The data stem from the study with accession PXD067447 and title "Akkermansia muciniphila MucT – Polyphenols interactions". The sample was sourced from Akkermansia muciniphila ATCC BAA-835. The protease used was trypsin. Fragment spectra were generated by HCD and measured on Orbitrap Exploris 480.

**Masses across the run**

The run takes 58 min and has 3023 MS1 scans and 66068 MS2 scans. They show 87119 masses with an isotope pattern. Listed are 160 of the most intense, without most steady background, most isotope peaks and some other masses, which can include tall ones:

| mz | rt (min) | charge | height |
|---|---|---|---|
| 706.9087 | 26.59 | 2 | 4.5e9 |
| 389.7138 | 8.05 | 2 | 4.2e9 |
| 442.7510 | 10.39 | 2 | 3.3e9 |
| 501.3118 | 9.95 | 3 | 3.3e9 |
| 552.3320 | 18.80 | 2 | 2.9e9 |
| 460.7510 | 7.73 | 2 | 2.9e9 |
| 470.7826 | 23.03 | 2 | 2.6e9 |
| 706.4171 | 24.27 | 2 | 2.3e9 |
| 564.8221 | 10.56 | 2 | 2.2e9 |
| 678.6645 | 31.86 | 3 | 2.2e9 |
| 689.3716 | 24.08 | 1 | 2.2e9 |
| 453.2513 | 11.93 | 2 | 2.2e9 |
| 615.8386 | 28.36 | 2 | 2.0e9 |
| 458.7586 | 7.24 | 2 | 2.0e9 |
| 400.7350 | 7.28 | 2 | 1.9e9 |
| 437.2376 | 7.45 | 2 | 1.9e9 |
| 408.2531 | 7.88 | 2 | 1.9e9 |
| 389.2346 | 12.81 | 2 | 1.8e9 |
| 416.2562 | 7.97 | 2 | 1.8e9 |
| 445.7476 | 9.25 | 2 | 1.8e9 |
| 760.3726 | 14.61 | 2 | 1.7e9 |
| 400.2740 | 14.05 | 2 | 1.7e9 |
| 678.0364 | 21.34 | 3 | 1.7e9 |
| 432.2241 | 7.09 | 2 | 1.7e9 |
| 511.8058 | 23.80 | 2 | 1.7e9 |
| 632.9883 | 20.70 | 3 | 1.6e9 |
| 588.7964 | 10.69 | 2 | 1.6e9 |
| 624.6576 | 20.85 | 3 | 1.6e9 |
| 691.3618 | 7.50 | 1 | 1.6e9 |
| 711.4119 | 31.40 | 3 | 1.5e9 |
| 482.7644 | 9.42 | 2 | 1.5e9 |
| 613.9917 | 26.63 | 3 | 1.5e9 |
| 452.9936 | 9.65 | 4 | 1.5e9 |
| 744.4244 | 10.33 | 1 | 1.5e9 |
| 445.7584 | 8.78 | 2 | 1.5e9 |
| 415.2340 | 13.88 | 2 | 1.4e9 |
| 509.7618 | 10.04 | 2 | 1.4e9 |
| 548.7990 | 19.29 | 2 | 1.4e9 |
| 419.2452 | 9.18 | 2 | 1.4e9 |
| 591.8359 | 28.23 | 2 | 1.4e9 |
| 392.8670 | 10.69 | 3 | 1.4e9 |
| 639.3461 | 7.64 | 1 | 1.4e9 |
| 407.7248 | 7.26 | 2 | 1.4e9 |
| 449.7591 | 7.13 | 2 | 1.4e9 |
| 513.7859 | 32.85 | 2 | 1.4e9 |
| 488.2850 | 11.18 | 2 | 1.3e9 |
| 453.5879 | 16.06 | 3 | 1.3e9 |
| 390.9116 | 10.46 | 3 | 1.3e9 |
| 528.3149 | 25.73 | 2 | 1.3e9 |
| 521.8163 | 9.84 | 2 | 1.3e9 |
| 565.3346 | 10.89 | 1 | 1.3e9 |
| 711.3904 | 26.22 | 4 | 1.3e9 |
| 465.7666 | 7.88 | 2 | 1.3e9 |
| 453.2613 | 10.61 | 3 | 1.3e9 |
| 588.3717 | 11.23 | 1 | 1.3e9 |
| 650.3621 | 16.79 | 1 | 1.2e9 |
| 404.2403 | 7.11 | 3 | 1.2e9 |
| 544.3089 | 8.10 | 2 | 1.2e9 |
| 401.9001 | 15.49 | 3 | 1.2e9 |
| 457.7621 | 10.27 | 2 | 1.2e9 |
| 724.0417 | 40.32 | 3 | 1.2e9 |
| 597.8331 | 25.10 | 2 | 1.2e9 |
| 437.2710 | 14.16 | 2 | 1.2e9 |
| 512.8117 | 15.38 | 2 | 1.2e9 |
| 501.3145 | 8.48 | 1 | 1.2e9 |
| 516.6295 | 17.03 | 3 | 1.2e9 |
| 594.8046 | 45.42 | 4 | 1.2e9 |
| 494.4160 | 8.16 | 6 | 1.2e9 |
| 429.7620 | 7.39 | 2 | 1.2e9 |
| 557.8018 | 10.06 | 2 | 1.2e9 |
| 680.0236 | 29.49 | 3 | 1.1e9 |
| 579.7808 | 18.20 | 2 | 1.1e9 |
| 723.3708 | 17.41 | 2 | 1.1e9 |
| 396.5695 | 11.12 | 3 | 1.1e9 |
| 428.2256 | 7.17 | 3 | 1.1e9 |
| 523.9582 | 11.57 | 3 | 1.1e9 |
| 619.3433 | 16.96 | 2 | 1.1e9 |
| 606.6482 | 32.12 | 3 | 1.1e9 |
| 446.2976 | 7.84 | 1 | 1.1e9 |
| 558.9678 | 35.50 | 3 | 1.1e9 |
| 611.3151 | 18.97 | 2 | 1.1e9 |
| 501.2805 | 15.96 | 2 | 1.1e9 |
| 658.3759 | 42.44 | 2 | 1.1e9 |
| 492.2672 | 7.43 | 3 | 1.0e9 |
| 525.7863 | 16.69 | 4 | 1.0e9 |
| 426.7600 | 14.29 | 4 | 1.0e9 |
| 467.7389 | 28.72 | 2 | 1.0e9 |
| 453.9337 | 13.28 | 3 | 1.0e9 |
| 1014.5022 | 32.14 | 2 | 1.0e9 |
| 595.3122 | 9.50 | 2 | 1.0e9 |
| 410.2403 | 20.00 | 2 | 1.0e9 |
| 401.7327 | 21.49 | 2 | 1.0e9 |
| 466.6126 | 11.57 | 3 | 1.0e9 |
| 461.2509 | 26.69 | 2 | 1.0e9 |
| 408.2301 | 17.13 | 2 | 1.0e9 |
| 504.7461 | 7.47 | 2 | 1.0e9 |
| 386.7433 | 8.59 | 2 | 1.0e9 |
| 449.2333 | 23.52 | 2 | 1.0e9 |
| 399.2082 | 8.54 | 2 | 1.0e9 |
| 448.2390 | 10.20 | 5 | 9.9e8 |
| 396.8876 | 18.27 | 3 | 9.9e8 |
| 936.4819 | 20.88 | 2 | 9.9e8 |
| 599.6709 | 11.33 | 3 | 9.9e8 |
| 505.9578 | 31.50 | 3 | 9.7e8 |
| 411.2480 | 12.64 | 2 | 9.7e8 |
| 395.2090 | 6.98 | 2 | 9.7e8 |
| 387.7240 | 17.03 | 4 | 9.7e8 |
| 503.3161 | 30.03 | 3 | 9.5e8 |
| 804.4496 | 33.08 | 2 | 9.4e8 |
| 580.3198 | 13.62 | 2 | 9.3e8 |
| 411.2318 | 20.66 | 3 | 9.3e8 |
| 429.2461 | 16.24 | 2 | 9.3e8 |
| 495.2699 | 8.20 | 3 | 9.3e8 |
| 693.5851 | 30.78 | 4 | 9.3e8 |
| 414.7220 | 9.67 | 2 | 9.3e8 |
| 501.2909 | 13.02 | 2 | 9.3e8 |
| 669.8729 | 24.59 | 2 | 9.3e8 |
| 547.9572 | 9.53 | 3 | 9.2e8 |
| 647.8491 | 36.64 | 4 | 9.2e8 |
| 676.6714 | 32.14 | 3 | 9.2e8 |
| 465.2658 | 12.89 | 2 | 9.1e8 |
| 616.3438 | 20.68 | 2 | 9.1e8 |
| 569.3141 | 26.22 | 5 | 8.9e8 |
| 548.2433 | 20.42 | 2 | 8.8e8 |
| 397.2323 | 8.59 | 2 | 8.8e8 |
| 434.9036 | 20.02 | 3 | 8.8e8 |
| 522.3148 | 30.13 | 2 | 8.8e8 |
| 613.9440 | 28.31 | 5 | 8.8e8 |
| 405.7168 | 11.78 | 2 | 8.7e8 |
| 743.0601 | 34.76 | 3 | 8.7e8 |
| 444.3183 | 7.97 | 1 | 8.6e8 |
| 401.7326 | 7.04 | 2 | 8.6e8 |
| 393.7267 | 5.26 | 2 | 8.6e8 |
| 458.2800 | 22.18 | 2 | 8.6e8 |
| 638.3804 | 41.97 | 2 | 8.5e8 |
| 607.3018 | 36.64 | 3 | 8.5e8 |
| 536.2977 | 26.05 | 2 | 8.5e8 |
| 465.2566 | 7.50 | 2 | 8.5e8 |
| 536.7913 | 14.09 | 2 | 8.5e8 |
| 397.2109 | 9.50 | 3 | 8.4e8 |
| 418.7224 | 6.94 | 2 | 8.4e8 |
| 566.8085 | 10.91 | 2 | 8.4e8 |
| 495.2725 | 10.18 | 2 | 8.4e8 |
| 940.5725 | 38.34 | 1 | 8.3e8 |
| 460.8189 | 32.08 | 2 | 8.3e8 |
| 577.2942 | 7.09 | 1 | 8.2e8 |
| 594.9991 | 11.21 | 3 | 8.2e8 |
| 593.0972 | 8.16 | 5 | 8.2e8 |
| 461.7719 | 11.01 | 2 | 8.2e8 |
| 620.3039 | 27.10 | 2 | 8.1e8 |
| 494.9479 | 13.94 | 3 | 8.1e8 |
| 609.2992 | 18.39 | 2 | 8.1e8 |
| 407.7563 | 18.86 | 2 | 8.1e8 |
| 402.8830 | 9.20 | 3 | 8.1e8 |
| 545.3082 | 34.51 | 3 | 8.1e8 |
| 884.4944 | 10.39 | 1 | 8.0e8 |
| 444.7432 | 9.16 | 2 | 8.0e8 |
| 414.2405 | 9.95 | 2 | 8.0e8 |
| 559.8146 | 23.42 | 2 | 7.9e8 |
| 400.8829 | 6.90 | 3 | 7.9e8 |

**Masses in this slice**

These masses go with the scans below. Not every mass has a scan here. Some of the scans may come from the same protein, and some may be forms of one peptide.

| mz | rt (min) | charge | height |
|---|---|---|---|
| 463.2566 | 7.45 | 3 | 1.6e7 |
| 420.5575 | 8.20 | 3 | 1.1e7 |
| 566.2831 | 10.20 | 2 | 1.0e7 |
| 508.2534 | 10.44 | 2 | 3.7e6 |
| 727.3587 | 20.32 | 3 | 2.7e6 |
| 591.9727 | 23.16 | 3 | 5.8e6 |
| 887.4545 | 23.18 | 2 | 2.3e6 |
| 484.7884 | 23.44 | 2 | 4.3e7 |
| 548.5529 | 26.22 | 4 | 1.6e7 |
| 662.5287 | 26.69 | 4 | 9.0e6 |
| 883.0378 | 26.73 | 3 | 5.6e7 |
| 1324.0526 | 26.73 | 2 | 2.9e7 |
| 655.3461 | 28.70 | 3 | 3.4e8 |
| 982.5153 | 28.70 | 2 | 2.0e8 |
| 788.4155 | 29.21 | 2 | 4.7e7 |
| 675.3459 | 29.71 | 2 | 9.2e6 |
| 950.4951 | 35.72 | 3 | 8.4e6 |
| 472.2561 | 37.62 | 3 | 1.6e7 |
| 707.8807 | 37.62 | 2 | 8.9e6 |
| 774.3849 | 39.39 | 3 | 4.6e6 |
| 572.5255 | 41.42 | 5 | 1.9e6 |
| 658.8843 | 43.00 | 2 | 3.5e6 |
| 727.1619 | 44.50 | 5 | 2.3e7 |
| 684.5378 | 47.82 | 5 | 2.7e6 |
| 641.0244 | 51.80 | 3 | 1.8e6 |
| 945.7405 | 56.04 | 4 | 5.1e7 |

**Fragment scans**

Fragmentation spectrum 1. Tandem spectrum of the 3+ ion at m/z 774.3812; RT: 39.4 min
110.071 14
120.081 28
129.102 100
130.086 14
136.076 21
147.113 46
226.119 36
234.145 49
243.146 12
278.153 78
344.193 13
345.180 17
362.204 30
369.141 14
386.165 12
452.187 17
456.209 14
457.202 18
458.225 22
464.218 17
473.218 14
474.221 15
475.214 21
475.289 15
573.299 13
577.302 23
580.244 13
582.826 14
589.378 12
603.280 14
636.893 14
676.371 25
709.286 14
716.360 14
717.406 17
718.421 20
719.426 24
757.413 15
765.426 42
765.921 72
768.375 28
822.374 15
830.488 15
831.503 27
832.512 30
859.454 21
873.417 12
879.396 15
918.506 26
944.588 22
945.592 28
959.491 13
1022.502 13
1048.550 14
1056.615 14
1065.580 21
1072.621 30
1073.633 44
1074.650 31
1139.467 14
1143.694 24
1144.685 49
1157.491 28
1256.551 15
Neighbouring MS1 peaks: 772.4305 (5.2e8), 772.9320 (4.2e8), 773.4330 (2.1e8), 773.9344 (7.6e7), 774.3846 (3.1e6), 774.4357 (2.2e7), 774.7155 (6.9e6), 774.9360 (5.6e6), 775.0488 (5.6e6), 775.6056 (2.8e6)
Rank 1: ENAHQELGYDVFNKVIADMK [99%]
Source protein: Translation initiation factor IF-3 (infC, B2UMJ5)
Peak annotations:
mz,ion
110.071,imm. H
120.081,imm. F
129.102,y1-H2O
130.086,y1-NH3
136.076,imm. Y
147.113,y1
278.153,y2
452.187,b4
464.218,y4
577.302,y5
580.244,b5
582.826,y10++
676.371,y6
709.286,b6
768.375,p-H2O+++
822.374,b7
879.396,b8
918.506,y8
1022.502,b18++
1048.550,y9-NH3
1065.580,y9
1139.467,b10-H2O
1157.491,b10
1256.551,b11

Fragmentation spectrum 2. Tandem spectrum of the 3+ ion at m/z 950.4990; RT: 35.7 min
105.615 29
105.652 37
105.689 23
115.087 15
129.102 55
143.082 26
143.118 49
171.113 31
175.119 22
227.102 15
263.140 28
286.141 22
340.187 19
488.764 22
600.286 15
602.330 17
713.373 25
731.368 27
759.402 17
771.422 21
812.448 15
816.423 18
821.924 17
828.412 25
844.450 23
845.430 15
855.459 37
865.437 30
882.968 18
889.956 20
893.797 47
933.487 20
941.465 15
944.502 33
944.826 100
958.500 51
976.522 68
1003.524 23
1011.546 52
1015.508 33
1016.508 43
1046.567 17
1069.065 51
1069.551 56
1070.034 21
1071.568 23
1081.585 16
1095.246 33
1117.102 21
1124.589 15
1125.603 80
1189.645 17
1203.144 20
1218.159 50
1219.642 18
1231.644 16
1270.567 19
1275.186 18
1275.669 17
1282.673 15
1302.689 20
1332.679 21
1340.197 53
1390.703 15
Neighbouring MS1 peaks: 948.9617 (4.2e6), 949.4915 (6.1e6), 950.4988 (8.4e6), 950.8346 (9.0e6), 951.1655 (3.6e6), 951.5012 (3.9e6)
Rank 1: AVDEGKLDKERYLNFLNLENEIAR [99%]
Source protein: Small ribosomal subunit biogenesis GTPase RsgA (rsgA, B2UNU0)
Peak annotations:
mz,ion
143.118,a2
171.113,b2
175.119,y1
286.141,b3
602.330,y5
713.373,b7
731.368,y6
759.402,b13++
816.423,b14++
828.412,b8
844.450,y7
855.459,y21+++
882.968,y14++
889.956,b15++
893.797,y22+++
941.465,y8-NH3
944.502,p-H2O+++
944.826,p-NH3+++
958.500,y8
1003.524,b17++
1011.546,y16++
1069.065,y17++
1071.568,y9
1117.102,y18-NH3++
1124.589,b19++
1125.603,y18++
1189.645,y19++
1218.159,y20++
1282.673,y21++
1302.689,b22++
1332.679,y11
1340.197,y22++

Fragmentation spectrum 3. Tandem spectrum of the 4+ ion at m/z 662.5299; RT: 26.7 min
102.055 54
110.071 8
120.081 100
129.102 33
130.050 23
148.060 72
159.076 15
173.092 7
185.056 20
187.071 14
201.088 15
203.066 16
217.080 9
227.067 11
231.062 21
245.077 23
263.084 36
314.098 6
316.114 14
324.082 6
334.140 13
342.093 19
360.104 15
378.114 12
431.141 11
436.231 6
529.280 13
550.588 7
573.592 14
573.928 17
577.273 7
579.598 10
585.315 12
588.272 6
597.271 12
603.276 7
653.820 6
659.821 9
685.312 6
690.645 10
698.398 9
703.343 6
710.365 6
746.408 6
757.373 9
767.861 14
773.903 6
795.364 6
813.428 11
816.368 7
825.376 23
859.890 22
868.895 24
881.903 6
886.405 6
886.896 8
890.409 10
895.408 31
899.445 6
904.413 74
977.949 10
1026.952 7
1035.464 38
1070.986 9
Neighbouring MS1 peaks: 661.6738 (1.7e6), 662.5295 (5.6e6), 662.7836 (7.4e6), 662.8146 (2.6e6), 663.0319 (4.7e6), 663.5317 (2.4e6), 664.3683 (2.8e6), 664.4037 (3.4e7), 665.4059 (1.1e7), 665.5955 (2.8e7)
Rank 1: KFTAHLDKDFDSEDSAFDAEDDE [99%]
Source protein: Translation initiation factor IF-3 (infC, B2UMJ5)
Peak annotations:
mz,ion
102.055,imm. E
110.071,imm. H
120.081,imm. F
130.050,y1-H2O
148.060,y1
159.076,int SA
173.092,int TA
185.056,int DS-H2O
187.071,int DA
201.088,int AE
203.066,int DS
217.080,int SE
231.062,int DD
245.077,y2-H2O
263.084,y2
316.114,int DAE
334.140,int AFD
360.104,y3-H2O
378.114,y3
431.141,int DAED
550.588,b14+++
579.598,b15+++
585.315,b5
603.276,b16+++
659.821,b11++
690.645,b18+++
698.398,b6
703.343,b12++
767.861,b13++
813.428,b7
816.368,b14-H2O++
825.376,b14++
859.890,b15-H2O++
868.895,b15++
895.408,b16-H2O++
904.413,b16++
977.949,b17++
1026.952,b18-NH3++
1035.464,b18++
1070.986,b19++

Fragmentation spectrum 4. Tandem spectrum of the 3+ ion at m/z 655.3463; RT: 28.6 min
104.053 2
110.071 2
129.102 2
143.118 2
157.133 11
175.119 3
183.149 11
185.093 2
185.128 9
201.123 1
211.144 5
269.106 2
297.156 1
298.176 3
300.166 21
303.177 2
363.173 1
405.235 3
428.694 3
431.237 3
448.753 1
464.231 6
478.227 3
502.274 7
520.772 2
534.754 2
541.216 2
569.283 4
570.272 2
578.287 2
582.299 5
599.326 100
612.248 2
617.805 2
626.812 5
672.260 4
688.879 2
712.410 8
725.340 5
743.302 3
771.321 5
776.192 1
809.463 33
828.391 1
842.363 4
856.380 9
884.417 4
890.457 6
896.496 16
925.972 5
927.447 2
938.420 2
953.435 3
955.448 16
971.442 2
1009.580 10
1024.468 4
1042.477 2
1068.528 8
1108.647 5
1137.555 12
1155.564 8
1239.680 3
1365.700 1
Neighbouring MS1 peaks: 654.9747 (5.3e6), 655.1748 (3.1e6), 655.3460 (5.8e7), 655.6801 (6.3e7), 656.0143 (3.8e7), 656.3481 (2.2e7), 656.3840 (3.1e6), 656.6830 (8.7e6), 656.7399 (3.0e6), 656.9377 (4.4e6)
Rank 1: LAGNTMHMVLSPLPAQQR [99%]
Source protein: Translation initiation factor IF-3 (infC, B2UMJ5)
Peak annotations:
mz,ion
104.053,imm. M
110.071,imm. H
157.133,a2
175.119,y1
183.149,int PL-CO
185.093,int SP
185.128,b2
201.123,int LS
211.144,int PL
269.106,int MH
297.156,int PAQ
298.176,int LSP
300.166,y5++
303.177,y2
363.173,b7++
405.235,y7++
428.694,b8++
431.237,y3
448.753,y8++
478.227,b9++
502.274,y4
569.283,b11-H2O++
570.272,b6-H2O
578.287,b11++
582.299,y5-NH3
599.326,y5
617.805,b12-H2O++
626.812,b12++
688.879,y12++
712.410,y6
725.340,b7
809.463,y7
828.391,a8
856.380,b8
890.457,y16++
896.496,y8
925.972,y17++
938.420,b9-NH3
955.448,b9
1009.580,y9
1068.528,b10
1108.647,y10
1137.555,b11-H2O
1155.564,b11
1239.680,y11
1365.700,b13

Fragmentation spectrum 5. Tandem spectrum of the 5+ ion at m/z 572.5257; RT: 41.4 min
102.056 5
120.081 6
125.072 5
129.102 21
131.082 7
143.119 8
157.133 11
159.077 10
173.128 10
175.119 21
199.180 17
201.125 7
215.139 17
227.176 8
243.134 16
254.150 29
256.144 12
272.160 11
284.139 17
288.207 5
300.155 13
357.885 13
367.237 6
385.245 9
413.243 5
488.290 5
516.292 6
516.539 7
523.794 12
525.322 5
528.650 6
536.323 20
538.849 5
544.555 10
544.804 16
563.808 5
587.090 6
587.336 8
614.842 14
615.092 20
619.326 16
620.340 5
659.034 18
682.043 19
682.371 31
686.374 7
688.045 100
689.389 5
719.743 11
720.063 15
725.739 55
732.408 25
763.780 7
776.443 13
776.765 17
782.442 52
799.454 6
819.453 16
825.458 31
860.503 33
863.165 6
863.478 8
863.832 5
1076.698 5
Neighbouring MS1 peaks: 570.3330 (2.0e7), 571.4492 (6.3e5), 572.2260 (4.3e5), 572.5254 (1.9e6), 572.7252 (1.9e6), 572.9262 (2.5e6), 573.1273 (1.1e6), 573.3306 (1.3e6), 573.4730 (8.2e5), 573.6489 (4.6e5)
Rank 1: no reliable match

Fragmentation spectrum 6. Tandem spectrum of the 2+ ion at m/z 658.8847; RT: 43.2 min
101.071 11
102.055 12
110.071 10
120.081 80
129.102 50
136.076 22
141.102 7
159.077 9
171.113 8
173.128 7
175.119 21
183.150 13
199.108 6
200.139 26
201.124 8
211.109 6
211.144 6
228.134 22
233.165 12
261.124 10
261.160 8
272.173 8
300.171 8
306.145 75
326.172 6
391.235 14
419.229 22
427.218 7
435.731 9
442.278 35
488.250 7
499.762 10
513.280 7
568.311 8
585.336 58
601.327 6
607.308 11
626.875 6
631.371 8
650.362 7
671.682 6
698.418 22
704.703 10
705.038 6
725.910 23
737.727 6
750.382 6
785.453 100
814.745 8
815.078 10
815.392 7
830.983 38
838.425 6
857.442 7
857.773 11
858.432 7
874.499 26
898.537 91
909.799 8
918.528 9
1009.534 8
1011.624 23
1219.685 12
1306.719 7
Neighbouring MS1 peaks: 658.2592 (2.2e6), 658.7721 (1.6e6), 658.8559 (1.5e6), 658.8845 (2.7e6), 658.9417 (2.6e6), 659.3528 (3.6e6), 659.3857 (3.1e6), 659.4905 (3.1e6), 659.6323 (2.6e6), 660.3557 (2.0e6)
Rank 1: SAFIISLPALER [99%]
Source protein: Carboxynorspermidine/carboxyspermidine decarboxylase (Amuc_1657, B2UM32)
Peak annotations:
mz,ion
102.055,imm. E
120.081,imm. F
159.077,b2
173.128,int IS-CO
175.119,y1
183.150,int LP-CO
201.124,int IS
211.144,int LP
233.165,int FI-CO
261.160,int FI
306.145,b3
391.235,a4
419.229,b4
568.311,y5-NH3
585.336,y5
698.418,y6
785.453,y7
898.537,y8
1011.624,y9

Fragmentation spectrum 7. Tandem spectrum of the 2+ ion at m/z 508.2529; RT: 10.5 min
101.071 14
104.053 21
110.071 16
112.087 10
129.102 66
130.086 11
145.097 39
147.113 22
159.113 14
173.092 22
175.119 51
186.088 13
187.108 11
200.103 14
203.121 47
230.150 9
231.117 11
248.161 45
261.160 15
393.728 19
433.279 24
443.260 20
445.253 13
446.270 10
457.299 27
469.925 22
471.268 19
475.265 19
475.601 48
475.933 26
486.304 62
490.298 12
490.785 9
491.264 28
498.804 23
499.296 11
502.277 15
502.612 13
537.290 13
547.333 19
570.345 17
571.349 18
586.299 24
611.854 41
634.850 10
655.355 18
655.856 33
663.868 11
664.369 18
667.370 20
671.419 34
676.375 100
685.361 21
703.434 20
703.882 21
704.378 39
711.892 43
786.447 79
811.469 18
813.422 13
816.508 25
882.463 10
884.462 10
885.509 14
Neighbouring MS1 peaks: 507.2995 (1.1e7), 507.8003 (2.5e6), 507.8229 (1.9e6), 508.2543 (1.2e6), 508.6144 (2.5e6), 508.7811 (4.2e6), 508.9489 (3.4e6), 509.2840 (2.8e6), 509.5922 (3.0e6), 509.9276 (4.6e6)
Rank 1: MAQVDQAPR [90%]
Source protein: Translation initiation factor IF-3 (infC, B2UMJ5)
Peak annotations:
mz,ion
101.071,imm. Q
104.053,imm. M
112.087,imm. R-NH3
175.119,y1
471.268,y4
586.299,y5
685.361,y6
813.422,y7
884.462,y8

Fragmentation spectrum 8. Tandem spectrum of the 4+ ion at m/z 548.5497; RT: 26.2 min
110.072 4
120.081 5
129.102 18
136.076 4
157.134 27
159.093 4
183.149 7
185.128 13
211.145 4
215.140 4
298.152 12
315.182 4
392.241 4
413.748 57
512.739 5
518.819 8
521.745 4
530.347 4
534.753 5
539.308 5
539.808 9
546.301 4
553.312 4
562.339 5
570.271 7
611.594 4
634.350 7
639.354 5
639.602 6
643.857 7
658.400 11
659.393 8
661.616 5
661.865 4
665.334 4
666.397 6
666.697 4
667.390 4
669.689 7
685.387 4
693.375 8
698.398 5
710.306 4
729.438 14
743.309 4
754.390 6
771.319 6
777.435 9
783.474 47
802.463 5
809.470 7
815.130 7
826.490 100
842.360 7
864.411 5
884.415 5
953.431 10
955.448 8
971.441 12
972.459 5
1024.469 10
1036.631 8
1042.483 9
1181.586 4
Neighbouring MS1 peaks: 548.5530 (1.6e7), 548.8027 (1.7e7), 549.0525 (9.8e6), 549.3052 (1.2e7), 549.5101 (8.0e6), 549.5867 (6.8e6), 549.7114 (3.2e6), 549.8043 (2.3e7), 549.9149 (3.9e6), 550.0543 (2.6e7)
Relative to scan 4, this peptide measures about 227.15 Da heavier. Recurring here: scan 4's b2 and b9. Moved by the same mass, divided by the ion's charge: scan 4's y3 to 658.400 (y5 here), y4 to 729.438 (y6 here), y5 to 826.490 (y7 here), y5++ to 413.748 (y7++ here), y7 to 1036.631 (y9 here).
Rank 1: LAGNTMHMVLSPLPAQQRVK [90%]
Source protein: Translation initiation factor IF-3 (infC, B2UMJ5)
Peak annotations:
mz,ion
110.072,imm. H
129.102,y1-H2O
157.134,a2
183.149,int PL-CO
185.128,b2
211.145,int PL
413.748,y7++
518.819,y9++
530.347,y4
562.339,y10++
570.271,b6-H2O
658.400,y5
659.393,y12-H2O++
669.689,y18+++
693.375,y19+++
729.438,y6
802.463,y14++
809.470,y7-NH3
826.490,y7
955.448,b9
1036.631,y9

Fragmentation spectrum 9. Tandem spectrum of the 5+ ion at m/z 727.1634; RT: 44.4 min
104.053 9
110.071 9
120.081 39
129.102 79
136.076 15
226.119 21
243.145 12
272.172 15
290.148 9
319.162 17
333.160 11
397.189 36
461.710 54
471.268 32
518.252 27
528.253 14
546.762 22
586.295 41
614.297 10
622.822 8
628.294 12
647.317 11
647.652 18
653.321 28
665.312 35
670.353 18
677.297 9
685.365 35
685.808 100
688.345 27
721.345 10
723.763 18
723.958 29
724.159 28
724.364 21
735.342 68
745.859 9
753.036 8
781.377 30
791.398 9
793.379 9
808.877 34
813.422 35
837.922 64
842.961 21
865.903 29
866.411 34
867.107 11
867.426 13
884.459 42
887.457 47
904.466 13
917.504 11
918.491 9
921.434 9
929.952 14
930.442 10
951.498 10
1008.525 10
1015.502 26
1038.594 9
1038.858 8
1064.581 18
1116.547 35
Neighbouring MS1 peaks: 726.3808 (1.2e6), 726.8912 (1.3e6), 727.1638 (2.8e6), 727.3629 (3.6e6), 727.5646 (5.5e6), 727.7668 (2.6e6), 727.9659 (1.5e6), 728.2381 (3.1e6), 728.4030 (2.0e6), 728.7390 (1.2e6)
Relative to scan 7, the neutral mass is about 2616.29 Da heavier. Recurring here: scan 7's y4, y5, y6, y7 and y8.
Rank 1: GRENAHQELGYDVFNKVIADMKTMAQVDQAPR [99%]
Source protein: Translation initiation factor IF-3 (infC, B2UMJ5)
Peak annotations:
mz,ion
104.053,imm. M
110.071,imm. H
120.081,imm. F
136.076,imm. Y
243.145,int NK
272.172,y2
333.160,b6++
397.189,b7++
461.710,b8++
471.268,y4
518.252,b9++
528.253,b5
546.762,b10++
586.295,y5
622.822,y11++
628.294,b11++
653.321,b17+++
665.312,b6
677.297,b12-NH3++
685.365,y6
685.808,b12++
688.345,y12++
735.342,b13++
745.859,y13++
753.036,b20+++
781.377,y14++
808.877,b14++
813.422,y7
837.922,y15++
865.903,b15++
866.411,b15++ iso1
867.426,y8-NH3
884.459,y8
887.457,y16++
921.434,b16-NH3++
929.952,b16++
951.498,y17++
1008.525,y18++
1015.502,y9
1116.547,y10

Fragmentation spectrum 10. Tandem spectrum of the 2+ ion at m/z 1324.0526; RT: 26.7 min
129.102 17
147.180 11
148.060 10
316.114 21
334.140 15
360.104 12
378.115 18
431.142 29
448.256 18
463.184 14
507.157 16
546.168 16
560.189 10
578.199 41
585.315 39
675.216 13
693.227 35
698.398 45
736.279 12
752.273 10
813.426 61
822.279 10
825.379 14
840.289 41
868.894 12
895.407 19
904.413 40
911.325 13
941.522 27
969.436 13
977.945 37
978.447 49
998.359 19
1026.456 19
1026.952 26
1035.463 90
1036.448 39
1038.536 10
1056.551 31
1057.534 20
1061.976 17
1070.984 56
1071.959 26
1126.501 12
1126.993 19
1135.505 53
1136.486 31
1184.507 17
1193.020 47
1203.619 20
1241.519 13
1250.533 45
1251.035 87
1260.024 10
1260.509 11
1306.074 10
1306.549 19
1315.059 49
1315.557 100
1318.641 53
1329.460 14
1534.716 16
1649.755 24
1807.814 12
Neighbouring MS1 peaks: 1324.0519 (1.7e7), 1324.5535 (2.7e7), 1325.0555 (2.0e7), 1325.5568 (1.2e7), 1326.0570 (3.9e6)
The same neutral mass as scan 3, at another charge and at about the same time. Recurring here: scan 3's b14++, b15++, b16++, b17++, b18++, b19++, y1 and y3.
Rank 1: KFTAHLDKDFDSEDSAFDAEDDE [99%]
Source protein: Translation initiation factor IF-3 (infC, B2UMJ5)
Peak annotations:
mz,ion
148.060,y1
316.114,int DAE
334.140,int AFD
360.104,y3-H2O
378.115,y3
431.142,int DAED
448.256,b4
463.184,int FDAE
507.157,y4
560.189,y5-H2O
578.199,y5
585.315,b5
675.216,y6-H2O
693.227,y6
698.398,b6
813.426,b7
822.279,y7-H2O
825.379,b14++
840.289,y7
868.894,b15++
895.407,b16-H2O++
904.413,b16++
911.325,y8
941.522,b8
969.436,b17-NH3++
977.945,b17++
978.447,b17++ iso1
998.359,y9
1026.456,b18-H2O++
1026.952,b18-NH3++
1035.463,b18++
1038.536,b9-H2O
1056.551,b9
1061.976,b19-H2O++
1070.984,b19++
1126.501,b20-H2O++
1126.993,b20-NH3++
1135.505,b20++
1184.507,b21-NH3++
1193.020,b21++
1203.619,b10
1241.519,b22-H2O++
1250.533,b22++
1251.035,b22++ iso1
1315.059,p-H2O++
1315.557,p-H2O++ iso1
1318.641,b11
1329.460,y12
1534.716,b13
1649.755,b14
1807.814,b16

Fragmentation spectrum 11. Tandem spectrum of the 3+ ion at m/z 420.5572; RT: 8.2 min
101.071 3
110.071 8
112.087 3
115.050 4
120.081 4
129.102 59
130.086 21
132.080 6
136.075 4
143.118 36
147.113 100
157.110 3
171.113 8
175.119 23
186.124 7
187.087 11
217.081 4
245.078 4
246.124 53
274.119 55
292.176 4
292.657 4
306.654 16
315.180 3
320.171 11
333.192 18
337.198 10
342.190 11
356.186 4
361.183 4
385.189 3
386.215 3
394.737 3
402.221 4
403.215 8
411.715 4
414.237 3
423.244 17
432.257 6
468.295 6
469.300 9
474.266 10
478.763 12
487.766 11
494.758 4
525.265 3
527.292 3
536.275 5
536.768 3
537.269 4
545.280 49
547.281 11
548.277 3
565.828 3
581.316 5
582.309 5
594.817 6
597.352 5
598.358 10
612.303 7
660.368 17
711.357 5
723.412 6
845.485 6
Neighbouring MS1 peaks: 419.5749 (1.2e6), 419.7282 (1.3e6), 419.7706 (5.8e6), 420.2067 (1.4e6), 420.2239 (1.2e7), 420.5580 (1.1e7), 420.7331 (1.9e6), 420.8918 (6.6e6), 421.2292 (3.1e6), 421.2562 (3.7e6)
Compared with scan 2, the neutral mass is about 1589.83 Da lighter. The peaks in common include scan 2's b2 and y1. Shifted by that mass, divided by the ion's charge: that scan's y19++ to 394.737 (y6++ here), y20++ to 423.244 (y7++ here), y21++ to 487.766 (y8++ here), y22++ to 545.280 (y9++ here).
Rank 1: AVDEGKLDKER [99%]
Source protein: Small ribosomal subunit biogenesis GTPase RsgA (rsgA, B2UNU0)
Peak annotations:
mz,ion
112.087,imm. R-NH3
143.118,a2
157.110,y1-H2O
171.113,b2
175.119,y1
394.737,y6++
414.237,y7-H2O++
423.244,y7++
432.257,y3
478.763,b9++
487.766,y8++
536.275,y9-H2O++
536.768,y9-NH3++
537.269,y9-NH3++ iso1
545.280,y9++
547.281,y4
594.817,y10++
660.368,y5
845.485,y7

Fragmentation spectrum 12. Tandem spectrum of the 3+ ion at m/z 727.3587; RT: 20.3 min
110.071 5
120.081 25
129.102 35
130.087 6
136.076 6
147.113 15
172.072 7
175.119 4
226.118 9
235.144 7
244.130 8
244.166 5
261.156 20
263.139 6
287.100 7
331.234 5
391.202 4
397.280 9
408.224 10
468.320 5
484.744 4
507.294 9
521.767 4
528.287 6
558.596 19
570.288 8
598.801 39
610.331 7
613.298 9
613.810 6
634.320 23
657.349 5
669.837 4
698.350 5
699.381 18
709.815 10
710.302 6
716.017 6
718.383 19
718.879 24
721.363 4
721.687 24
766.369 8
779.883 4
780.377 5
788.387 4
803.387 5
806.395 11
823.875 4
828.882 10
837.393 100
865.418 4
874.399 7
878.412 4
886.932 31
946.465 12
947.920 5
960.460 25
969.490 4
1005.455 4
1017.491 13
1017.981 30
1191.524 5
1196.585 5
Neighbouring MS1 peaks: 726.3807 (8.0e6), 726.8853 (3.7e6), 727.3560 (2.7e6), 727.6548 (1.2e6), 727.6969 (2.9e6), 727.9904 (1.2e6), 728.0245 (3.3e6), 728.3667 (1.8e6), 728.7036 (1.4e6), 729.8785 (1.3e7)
Rank 1: FRGRENAHQELGYDVFNK [99%]
Source protein: Translation initiation factor IF-3 (infC, B2UMJ5)
Peak annotations:
mz,ion
110.071,imm. H
120.081,imm. F
129.102,y1-H2O
130.087,y1-NH3
136.076,imm. Y
147.113,y1
244.130,y2-NH3
261.156,y2
391.202,y3-NH3
408.224,y3
484.744,b8++
507.294,y4
613.298,b10++
669.837,b11++
698.350,b12++
721.363,p-H2O+++
721.687,p-NH3+++
779.883,b13++
780.377,b13++ iso1
823.875,y14-NH3++
828.882,b14-NH3++
837.393,b14++
878.412,b15-NH3++
886.932,b15++
960.460,b16++
1017.491,b17++

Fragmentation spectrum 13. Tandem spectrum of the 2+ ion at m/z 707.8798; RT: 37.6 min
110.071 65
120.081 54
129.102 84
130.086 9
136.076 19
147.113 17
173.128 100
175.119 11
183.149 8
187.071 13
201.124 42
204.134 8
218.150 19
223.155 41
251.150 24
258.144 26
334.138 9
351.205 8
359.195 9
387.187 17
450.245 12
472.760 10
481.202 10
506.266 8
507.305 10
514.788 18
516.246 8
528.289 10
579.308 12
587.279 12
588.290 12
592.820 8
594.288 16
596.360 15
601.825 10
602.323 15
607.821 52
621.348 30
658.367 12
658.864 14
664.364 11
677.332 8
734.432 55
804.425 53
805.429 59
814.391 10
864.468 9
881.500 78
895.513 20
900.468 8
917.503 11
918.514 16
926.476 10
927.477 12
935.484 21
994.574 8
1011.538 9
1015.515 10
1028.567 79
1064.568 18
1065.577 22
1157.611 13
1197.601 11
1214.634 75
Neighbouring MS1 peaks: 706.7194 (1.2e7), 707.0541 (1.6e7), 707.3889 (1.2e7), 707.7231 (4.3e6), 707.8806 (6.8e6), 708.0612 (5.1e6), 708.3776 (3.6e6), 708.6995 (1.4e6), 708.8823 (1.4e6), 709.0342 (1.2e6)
Rank 1: SLGEFFLNRFGK [99%]
Source protein: UDP-galactopyranose mutase (Amuc_1072, B2UR13)
Peak annotations:
mz,ion
120.081,imm. F
129.102,y1-H2O
130.086,y1-NH3
147.113,y1
173.128,a2
187.071,int GE
201.124,b2
204.134,y2
258.144,b3
334.138,int GEF
351.205,y3
359.195,a4
387.187,b4
507.305,y4
514.788,y8++
516.246,b5-H2O
579.308,y9++
607.821,y10++
621.348,y5
664.364,y11++
734.432,y6
864.468,y7-NH3
881.500,y7
1011.538,y8-NH3
1028.567,y8
1157.611,y9
1197.601,y10-NH3
1214.634,y10
Probable second peptide in the scan: HIDDKGFIKFLPLGGFDAK (3+), giving y2 218.150, b2 251.150, b4 481.202, y6 594.288, y8 804.425, b8 926.476

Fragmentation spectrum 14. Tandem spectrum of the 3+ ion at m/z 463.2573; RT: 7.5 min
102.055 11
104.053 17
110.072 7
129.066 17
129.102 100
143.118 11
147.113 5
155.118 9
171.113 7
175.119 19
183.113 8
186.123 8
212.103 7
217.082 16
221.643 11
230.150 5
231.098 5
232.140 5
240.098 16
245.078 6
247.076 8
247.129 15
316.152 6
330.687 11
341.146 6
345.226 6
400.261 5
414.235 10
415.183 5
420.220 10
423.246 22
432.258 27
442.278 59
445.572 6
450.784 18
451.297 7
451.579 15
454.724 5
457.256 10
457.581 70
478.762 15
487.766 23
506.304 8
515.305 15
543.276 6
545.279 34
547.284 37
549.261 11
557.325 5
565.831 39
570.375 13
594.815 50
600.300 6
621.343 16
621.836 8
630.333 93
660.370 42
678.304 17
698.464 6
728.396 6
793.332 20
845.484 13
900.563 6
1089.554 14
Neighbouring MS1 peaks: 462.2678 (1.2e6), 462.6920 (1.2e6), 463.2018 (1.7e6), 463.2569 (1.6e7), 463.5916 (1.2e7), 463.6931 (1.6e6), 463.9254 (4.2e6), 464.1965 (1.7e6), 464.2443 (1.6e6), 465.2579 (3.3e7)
Compared with scan 11, the neutral mass is about 128.10 Da heavier. The peaks in common include that scan's y3, y4, y5, y7, y7++, y8++, y9++ and y10++.
Rank 1: KAVDEGKLDKER [99%]
Source protein: Small ribosomal subunit biogenesis GTPase RsgA (rsgA, B2UNU0)
Peak annotations:
mz,ion
102.055,imm. E
143.118,int AV-CO
171.113,int AV
175.119,y1
183.113,b2-NH3
186.123,int GK
217.082,int DE-CO
245.078,int DE
330.687,y5++
414.235,b4
415.183,int AVDE
423.246,y7++
432.258,y3
457.256,p-H2O+++
457.581,p-NH3+++
478.762,b9++
487.766,y8++
543.276,b5
545.279,y9++
547.284,y4
594.815,y10++
600.300,b6
630.333,y11++
660.370,y5
728.396,b7
845.484,y7
1089.554,y9

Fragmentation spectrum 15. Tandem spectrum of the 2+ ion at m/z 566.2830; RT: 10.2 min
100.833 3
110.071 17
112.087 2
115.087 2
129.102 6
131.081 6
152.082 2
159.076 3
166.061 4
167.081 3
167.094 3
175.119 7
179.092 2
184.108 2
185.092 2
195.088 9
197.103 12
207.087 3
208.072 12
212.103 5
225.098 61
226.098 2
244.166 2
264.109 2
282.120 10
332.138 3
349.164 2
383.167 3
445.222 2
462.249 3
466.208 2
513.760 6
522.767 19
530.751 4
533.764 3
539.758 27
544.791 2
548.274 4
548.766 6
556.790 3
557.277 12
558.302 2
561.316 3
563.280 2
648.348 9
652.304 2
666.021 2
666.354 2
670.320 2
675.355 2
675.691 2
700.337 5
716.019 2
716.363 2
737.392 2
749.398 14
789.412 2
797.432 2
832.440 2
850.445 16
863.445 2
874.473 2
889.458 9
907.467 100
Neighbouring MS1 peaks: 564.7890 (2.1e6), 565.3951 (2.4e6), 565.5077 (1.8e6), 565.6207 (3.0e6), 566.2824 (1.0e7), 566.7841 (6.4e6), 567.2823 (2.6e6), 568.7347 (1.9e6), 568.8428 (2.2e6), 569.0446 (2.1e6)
Rank 1: SHGTTSVLC(+71.04)R [90%]
Source protein: UDP-galactopyranose mutase (Amuc_1072, B2UR13)
Peak annotations:
mz,ion
110.071,imm. H
112.087,imm. R-NH3
131.081,int GT-CO
159.076,int GT
167.094,int HG-CO
175.119,y1
195.088,int HG
197.103,a2
207.087,b2-H2O
225.098,b2
264.109,b3-H2O
282.120,b3
332.138,y2-NH3
349.164,y2
383.167,b4
445.222,y3-NH3
462.249,y3
466.208,b5-H2O
513.760,y9-H2O++
522.767,y9++
557.277,p-H2O++
561.316,y4
648.348,y5
652.304,b7-H2O
670.320,b7
749.398,y6
832.440,y7-H2O
850.445,y7
889.458,y8-H2O
907.467,y8

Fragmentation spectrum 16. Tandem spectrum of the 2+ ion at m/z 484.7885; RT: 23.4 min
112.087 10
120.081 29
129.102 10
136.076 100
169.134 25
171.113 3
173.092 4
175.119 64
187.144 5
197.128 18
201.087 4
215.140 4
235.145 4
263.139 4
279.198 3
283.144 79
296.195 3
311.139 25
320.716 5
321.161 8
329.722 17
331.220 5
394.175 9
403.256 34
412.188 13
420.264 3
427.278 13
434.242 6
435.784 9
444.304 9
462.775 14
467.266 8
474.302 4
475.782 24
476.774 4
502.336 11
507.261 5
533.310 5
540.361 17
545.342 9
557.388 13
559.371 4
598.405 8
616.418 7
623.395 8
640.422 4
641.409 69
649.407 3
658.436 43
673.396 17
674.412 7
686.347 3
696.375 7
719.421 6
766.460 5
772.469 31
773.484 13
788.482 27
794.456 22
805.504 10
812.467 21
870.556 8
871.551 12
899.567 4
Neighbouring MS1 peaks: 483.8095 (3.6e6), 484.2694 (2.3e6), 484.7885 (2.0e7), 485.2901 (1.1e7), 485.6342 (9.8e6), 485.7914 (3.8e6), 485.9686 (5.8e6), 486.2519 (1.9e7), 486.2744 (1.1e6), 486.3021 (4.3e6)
Rank 1: YFTLIRR [99%]
Source protein: Small ribosomal subunit biogenesis GTPase RsgA (rsgA, B2UNU0)
Peak annotations:
mz,ion
112.087,imm. R-NH3
120.081,imm. F
136.076,imm. Y
175.119,y1
187.144,int TL-CO
197.128,int TL-H2O
215.140,int TL
279.198,y4++
283.144,a2
311.139,b2
320.716,y5-H2O++
329.722,y5++
331.220,y2
394.175,b3-H2O
403.256,y6++
412.188,b3
427.278,y3-NH3
444.304,y3
475.782,p-H2O++
507.261,b4-H2O
540.361,y4-NH3
557.388,y4
640.422,y5-H2O
641.409,y5-NH3
658.436,y5
766.460,a6
788.482,y6-NH3
794.456,b6
805.504,y6

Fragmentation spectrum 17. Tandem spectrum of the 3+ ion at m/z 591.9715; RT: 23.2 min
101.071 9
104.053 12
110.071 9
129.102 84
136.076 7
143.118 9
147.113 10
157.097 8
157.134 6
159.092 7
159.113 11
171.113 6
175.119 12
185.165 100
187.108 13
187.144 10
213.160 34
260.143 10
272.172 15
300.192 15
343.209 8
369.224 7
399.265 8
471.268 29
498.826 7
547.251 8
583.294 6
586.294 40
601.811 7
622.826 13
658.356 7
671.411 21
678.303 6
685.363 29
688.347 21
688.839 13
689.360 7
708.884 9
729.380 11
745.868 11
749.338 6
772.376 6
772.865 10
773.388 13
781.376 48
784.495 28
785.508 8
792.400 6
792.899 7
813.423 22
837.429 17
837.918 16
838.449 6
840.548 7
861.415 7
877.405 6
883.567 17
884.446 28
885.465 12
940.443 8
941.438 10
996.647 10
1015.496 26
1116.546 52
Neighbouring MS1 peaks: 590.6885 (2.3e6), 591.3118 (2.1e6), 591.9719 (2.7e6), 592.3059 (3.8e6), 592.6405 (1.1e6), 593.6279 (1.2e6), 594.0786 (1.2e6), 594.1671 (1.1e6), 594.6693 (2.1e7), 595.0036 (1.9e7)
Against scan 7, this peptide measures about 758.40 Da heavier. The peaks in common include that scan's y1, y4, y5, y6 and y7.
Rank 1: VIADMKTMAQVDQAPR [99%]
Source protein: Translation initiation factor IF-3 (infC, B2UMJ5)
Peak annotations:
mz,ion
101.071,imm. Q
104.053,imm. M
175.119,y1
185.165,a2
213.160,b2
260.143,int MK
272.172,y2
343.209,y3
471.268,y4
586.294,y5
622.826,y11++
658.356,b6
685.363,y6
688.347,y12++
772.376,y14-H2O++
772.865,y14-NH3++
781.376,y14++
813.423,y7
837.918,y15++
1015.496,y9
1116.546,y10

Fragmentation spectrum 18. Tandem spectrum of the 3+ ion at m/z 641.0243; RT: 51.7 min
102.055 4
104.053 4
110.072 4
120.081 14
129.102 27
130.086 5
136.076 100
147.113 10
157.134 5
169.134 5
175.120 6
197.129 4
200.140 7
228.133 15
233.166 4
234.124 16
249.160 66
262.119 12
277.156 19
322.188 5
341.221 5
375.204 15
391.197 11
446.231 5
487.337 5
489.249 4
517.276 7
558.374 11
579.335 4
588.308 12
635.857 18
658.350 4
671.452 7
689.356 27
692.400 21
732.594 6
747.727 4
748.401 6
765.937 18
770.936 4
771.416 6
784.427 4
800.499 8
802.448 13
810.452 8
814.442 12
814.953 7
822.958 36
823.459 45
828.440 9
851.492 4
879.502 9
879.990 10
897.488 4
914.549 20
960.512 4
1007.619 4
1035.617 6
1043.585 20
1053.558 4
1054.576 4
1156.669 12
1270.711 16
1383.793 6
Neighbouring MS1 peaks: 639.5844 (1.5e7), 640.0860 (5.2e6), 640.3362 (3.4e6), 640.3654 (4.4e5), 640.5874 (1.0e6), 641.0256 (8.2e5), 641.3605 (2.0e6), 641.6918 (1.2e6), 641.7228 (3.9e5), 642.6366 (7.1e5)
Rank 1: YLNFLNLENEIARLAK [99%]
Source protein: Small ribosomal subunit biogenesis GTPase RsgA (rsgA, B2UNU0)
Peak annotations:
mz,ion
102.055,imm. E
120.081,imm. F
129.102,y1-H2O
130.086,y1-NH3
136.076,imm. Y
147.113,y1
200.140,y2-H2O
228.133,int LN
234.124,int NF-CO
249.160,a2
262.119,int NF
277.156,b2
341.221,int LNL
375.204,int LNF
391.197,b3
487.337,y4
489.249,int NFLN
558.374,y5
635.857,y11++
671.452,y6
692.400,y12++
765.937,y13++
800.499,y7
814.442,y14-NH3++
822.958,y14++
823.459,y14++ iso1
879.502,y15++
914.549,y8
1043.585,y9
1156.669,y10
1270.711,y11
1383.793,y12

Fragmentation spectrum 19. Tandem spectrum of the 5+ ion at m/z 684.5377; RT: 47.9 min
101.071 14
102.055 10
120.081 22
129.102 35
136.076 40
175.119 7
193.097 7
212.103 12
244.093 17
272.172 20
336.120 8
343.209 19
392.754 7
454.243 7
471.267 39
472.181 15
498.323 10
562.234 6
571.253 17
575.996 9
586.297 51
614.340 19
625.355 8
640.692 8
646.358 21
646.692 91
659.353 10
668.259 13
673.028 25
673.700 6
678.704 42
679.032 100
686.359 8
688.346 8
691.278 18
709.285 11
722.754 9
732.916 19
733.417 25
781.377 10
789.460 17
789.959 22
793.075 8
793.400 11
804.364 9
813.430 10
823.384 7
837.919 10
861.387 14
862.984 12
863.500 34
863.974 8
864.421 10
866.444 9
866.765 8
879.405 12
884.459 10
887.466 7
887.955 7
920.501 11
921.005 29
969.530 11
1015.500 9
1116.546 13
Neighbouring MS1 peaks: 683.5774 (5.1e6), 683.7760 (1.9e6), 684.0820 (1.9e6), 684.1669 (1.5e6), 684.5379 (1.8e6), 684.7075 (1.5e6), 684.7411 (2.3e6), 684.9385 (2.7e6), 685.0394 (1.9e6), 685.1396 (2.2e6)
Relative to scan 9, the neutral mass is about 213.13 Da lighter. Recurring here: scan 9's y4, y5, y8, y9, y10, y12++, y14++ and y15++. Shifted by that mass, divided by the ion's charge: scan 9's b16++ to 823.384 (b14++ here).
Rank 1: ENAHQELGYDVFNKVIADMKTMAQVDQAPR [99%]
Source protein: Translation initiation factor IF-3 (infC, B2UMJ5)
Peak annotations:
mz,ion
101.071,imm. Q
102.055,a1
120.081,imm. F
136.076,imm. Y
175.119,y1
244.093,b2
272.172,y2
336.120,int GYD
343.209,y3
454.243,y4-NH3
471.267,y4
562.234,b5-H2O
586.297,y5
688.346,y12++
691.278,b6-H2O
709.285,b6
781.377,y14++
793.075,y21+++
804.364,b7-H2O
823.384,b14++
837.919,y15++
861.387,b8-H2O
884.459,y8
1015.500,y9
1116.546,y10

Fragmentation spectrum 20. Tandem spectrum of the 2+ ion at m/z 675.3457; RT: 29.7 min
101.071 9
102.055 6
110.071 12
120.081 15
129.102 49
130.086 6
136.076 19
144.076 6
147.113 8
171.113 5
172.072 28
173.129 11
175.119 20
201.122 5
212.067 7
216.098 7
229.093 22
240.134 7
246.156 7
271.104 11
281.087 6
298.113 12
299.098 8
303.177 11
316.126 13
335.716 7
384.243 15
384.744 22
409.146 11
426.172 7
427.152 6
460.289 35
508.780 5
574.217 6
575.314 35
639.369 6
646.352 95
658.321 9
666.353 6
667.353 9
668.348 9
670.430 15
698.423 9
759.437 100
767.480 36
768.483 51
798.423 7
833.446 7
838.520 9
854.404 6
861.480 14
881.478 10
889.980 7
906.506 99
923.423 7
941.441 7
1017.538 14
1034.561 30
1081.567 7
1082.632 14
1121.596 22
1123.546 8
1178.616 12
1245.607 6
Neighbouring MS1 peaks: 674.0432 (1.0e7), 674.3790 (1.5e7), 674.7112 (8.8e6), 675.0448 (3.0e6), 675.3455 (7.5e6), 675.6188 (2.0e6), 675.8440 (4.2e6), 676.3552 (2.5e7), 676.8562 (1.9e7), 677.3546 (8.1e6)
Rank 1: NGGSQFLADTLAR [99%]
Source protein: UDP-galactopyranose mutase (Amuc_1072, B2UR13)
Peak annotations:
mz,ion
101.071,imm. Q
120.081,imm. F
144.076,a2
172.072,b2
175.119,y1
212.067,b3-NH3
216.098,int SQ
229.093,b3
246.156,y2
298.113,b4-H2O
299.098,b4-NH3
316.126,b4
426.172,b5-H2O
460.289,y4
508.780,y9-H2O++
575.314,y5
646.352,y6
759.437,y7
906.506,y8
1017.538,y9-NH3
1034.561,y9
1121.596,y10
1178.616,y11

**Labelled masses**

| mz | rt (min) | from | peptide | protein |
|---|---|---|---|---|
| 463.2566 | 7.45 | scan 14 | KAVDEGKLDKER | rsgA |
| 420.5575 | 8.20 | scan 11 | AVDEGKLDKER | rsgA |
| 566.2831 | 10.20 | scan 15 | SHGTTSVLC(+71.04)R | UDP-galactopyranose mutase (B2UR13) |
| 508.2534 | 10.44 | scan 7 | MAQVDQAPR | infC |
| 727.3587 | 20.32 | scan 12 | FRGRENAHQELGYDVFNK | infC |
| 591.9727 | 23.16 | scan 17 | VIADMKTMAQVDQAPR | infC |
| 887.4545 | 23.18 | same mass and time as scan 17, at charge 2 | VIADMKTMAQVDQAPR | infC |
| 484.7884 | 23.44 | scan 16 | YFTLIRR | rsgA |
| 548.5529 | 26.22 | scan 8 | LAGNTMHMVLSPLPAQQRVK | infC |
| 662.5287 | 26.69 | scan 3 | KFTAHLDKDFDSEDSAFDAEDDE | infC |
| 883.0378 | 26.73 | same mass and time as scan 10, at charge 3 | KFTAHLDKDFDSEDSAFDAEDDE | infC |
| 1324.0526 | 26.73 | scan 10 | KFTAHLDKDFDSEDSAFDAEDDE | infC |
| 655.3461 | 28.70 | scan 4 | LAGNTMHMVLSPLPAQQR | infC |
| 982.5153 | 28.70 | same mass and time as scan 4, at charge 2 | LAGNTMHMVLSPLPAQQR | infC |
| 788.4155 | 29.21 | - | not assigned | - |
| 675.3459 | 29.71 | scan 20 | NGGSQFLADTLAR | UDP-galactopyranose mutase (B2UR13) |
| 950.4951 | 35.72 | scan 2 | AVDEGKLDKERYLNFLNLENEIAR | rsgA |
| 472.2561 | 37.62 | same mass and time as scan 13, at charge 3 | SLGEFFLNRFGK | UDP-galactopyranose mutase (B2UR13) |
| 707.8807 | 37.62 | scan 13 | SLGEFFLNRFGK | UDP-galactopyranose mutase (B2UR13) |
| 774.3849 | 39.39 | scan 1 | ENAHQELGYDVFNKVIADMK | infC |
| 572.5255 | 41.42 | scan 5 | not assigned | - |
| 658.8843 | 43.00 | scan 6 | SAFIISLPALER | Carboxynorspermidine/carboxyspermidine decarboxylase (B2UM32) |
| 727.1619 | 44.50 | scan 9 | GRENAHQELGYDVFNKVIADMKTMAQVDQAPR | infC |
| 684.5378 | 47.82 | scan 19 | ENAHQELGYDVFNKVIADMKTMAQVDQAPR | infC |
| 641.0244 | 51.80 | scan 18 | YLNFLNLENEIARLAK | rsgA |
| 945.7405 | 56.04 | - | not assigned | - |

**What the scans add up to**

- Scans 1, 3, 4, 7, 8, 9, 10, 12, 17 and 19: 9 peptides of Translation initiation factor IF-3 (infC, B2UMJ5). These scans cover residues 136-212 of its 212 residues.
- Scans 2, 11, 14, 16 and 18: 5 peptides of Small ribosomal subunit biogenesis GTPase RsgA (rsgA, B2UNU0). These scans cover residues 136-142 and 304-331 of its 373 residues.
- Scans 13, 15 and 20: 3 peptides of UDP-galactopyranose mutase (Amuc_1072, B2UR13). These scans cover residues 132-143, 205-217 and 278-287 of its 421 residues.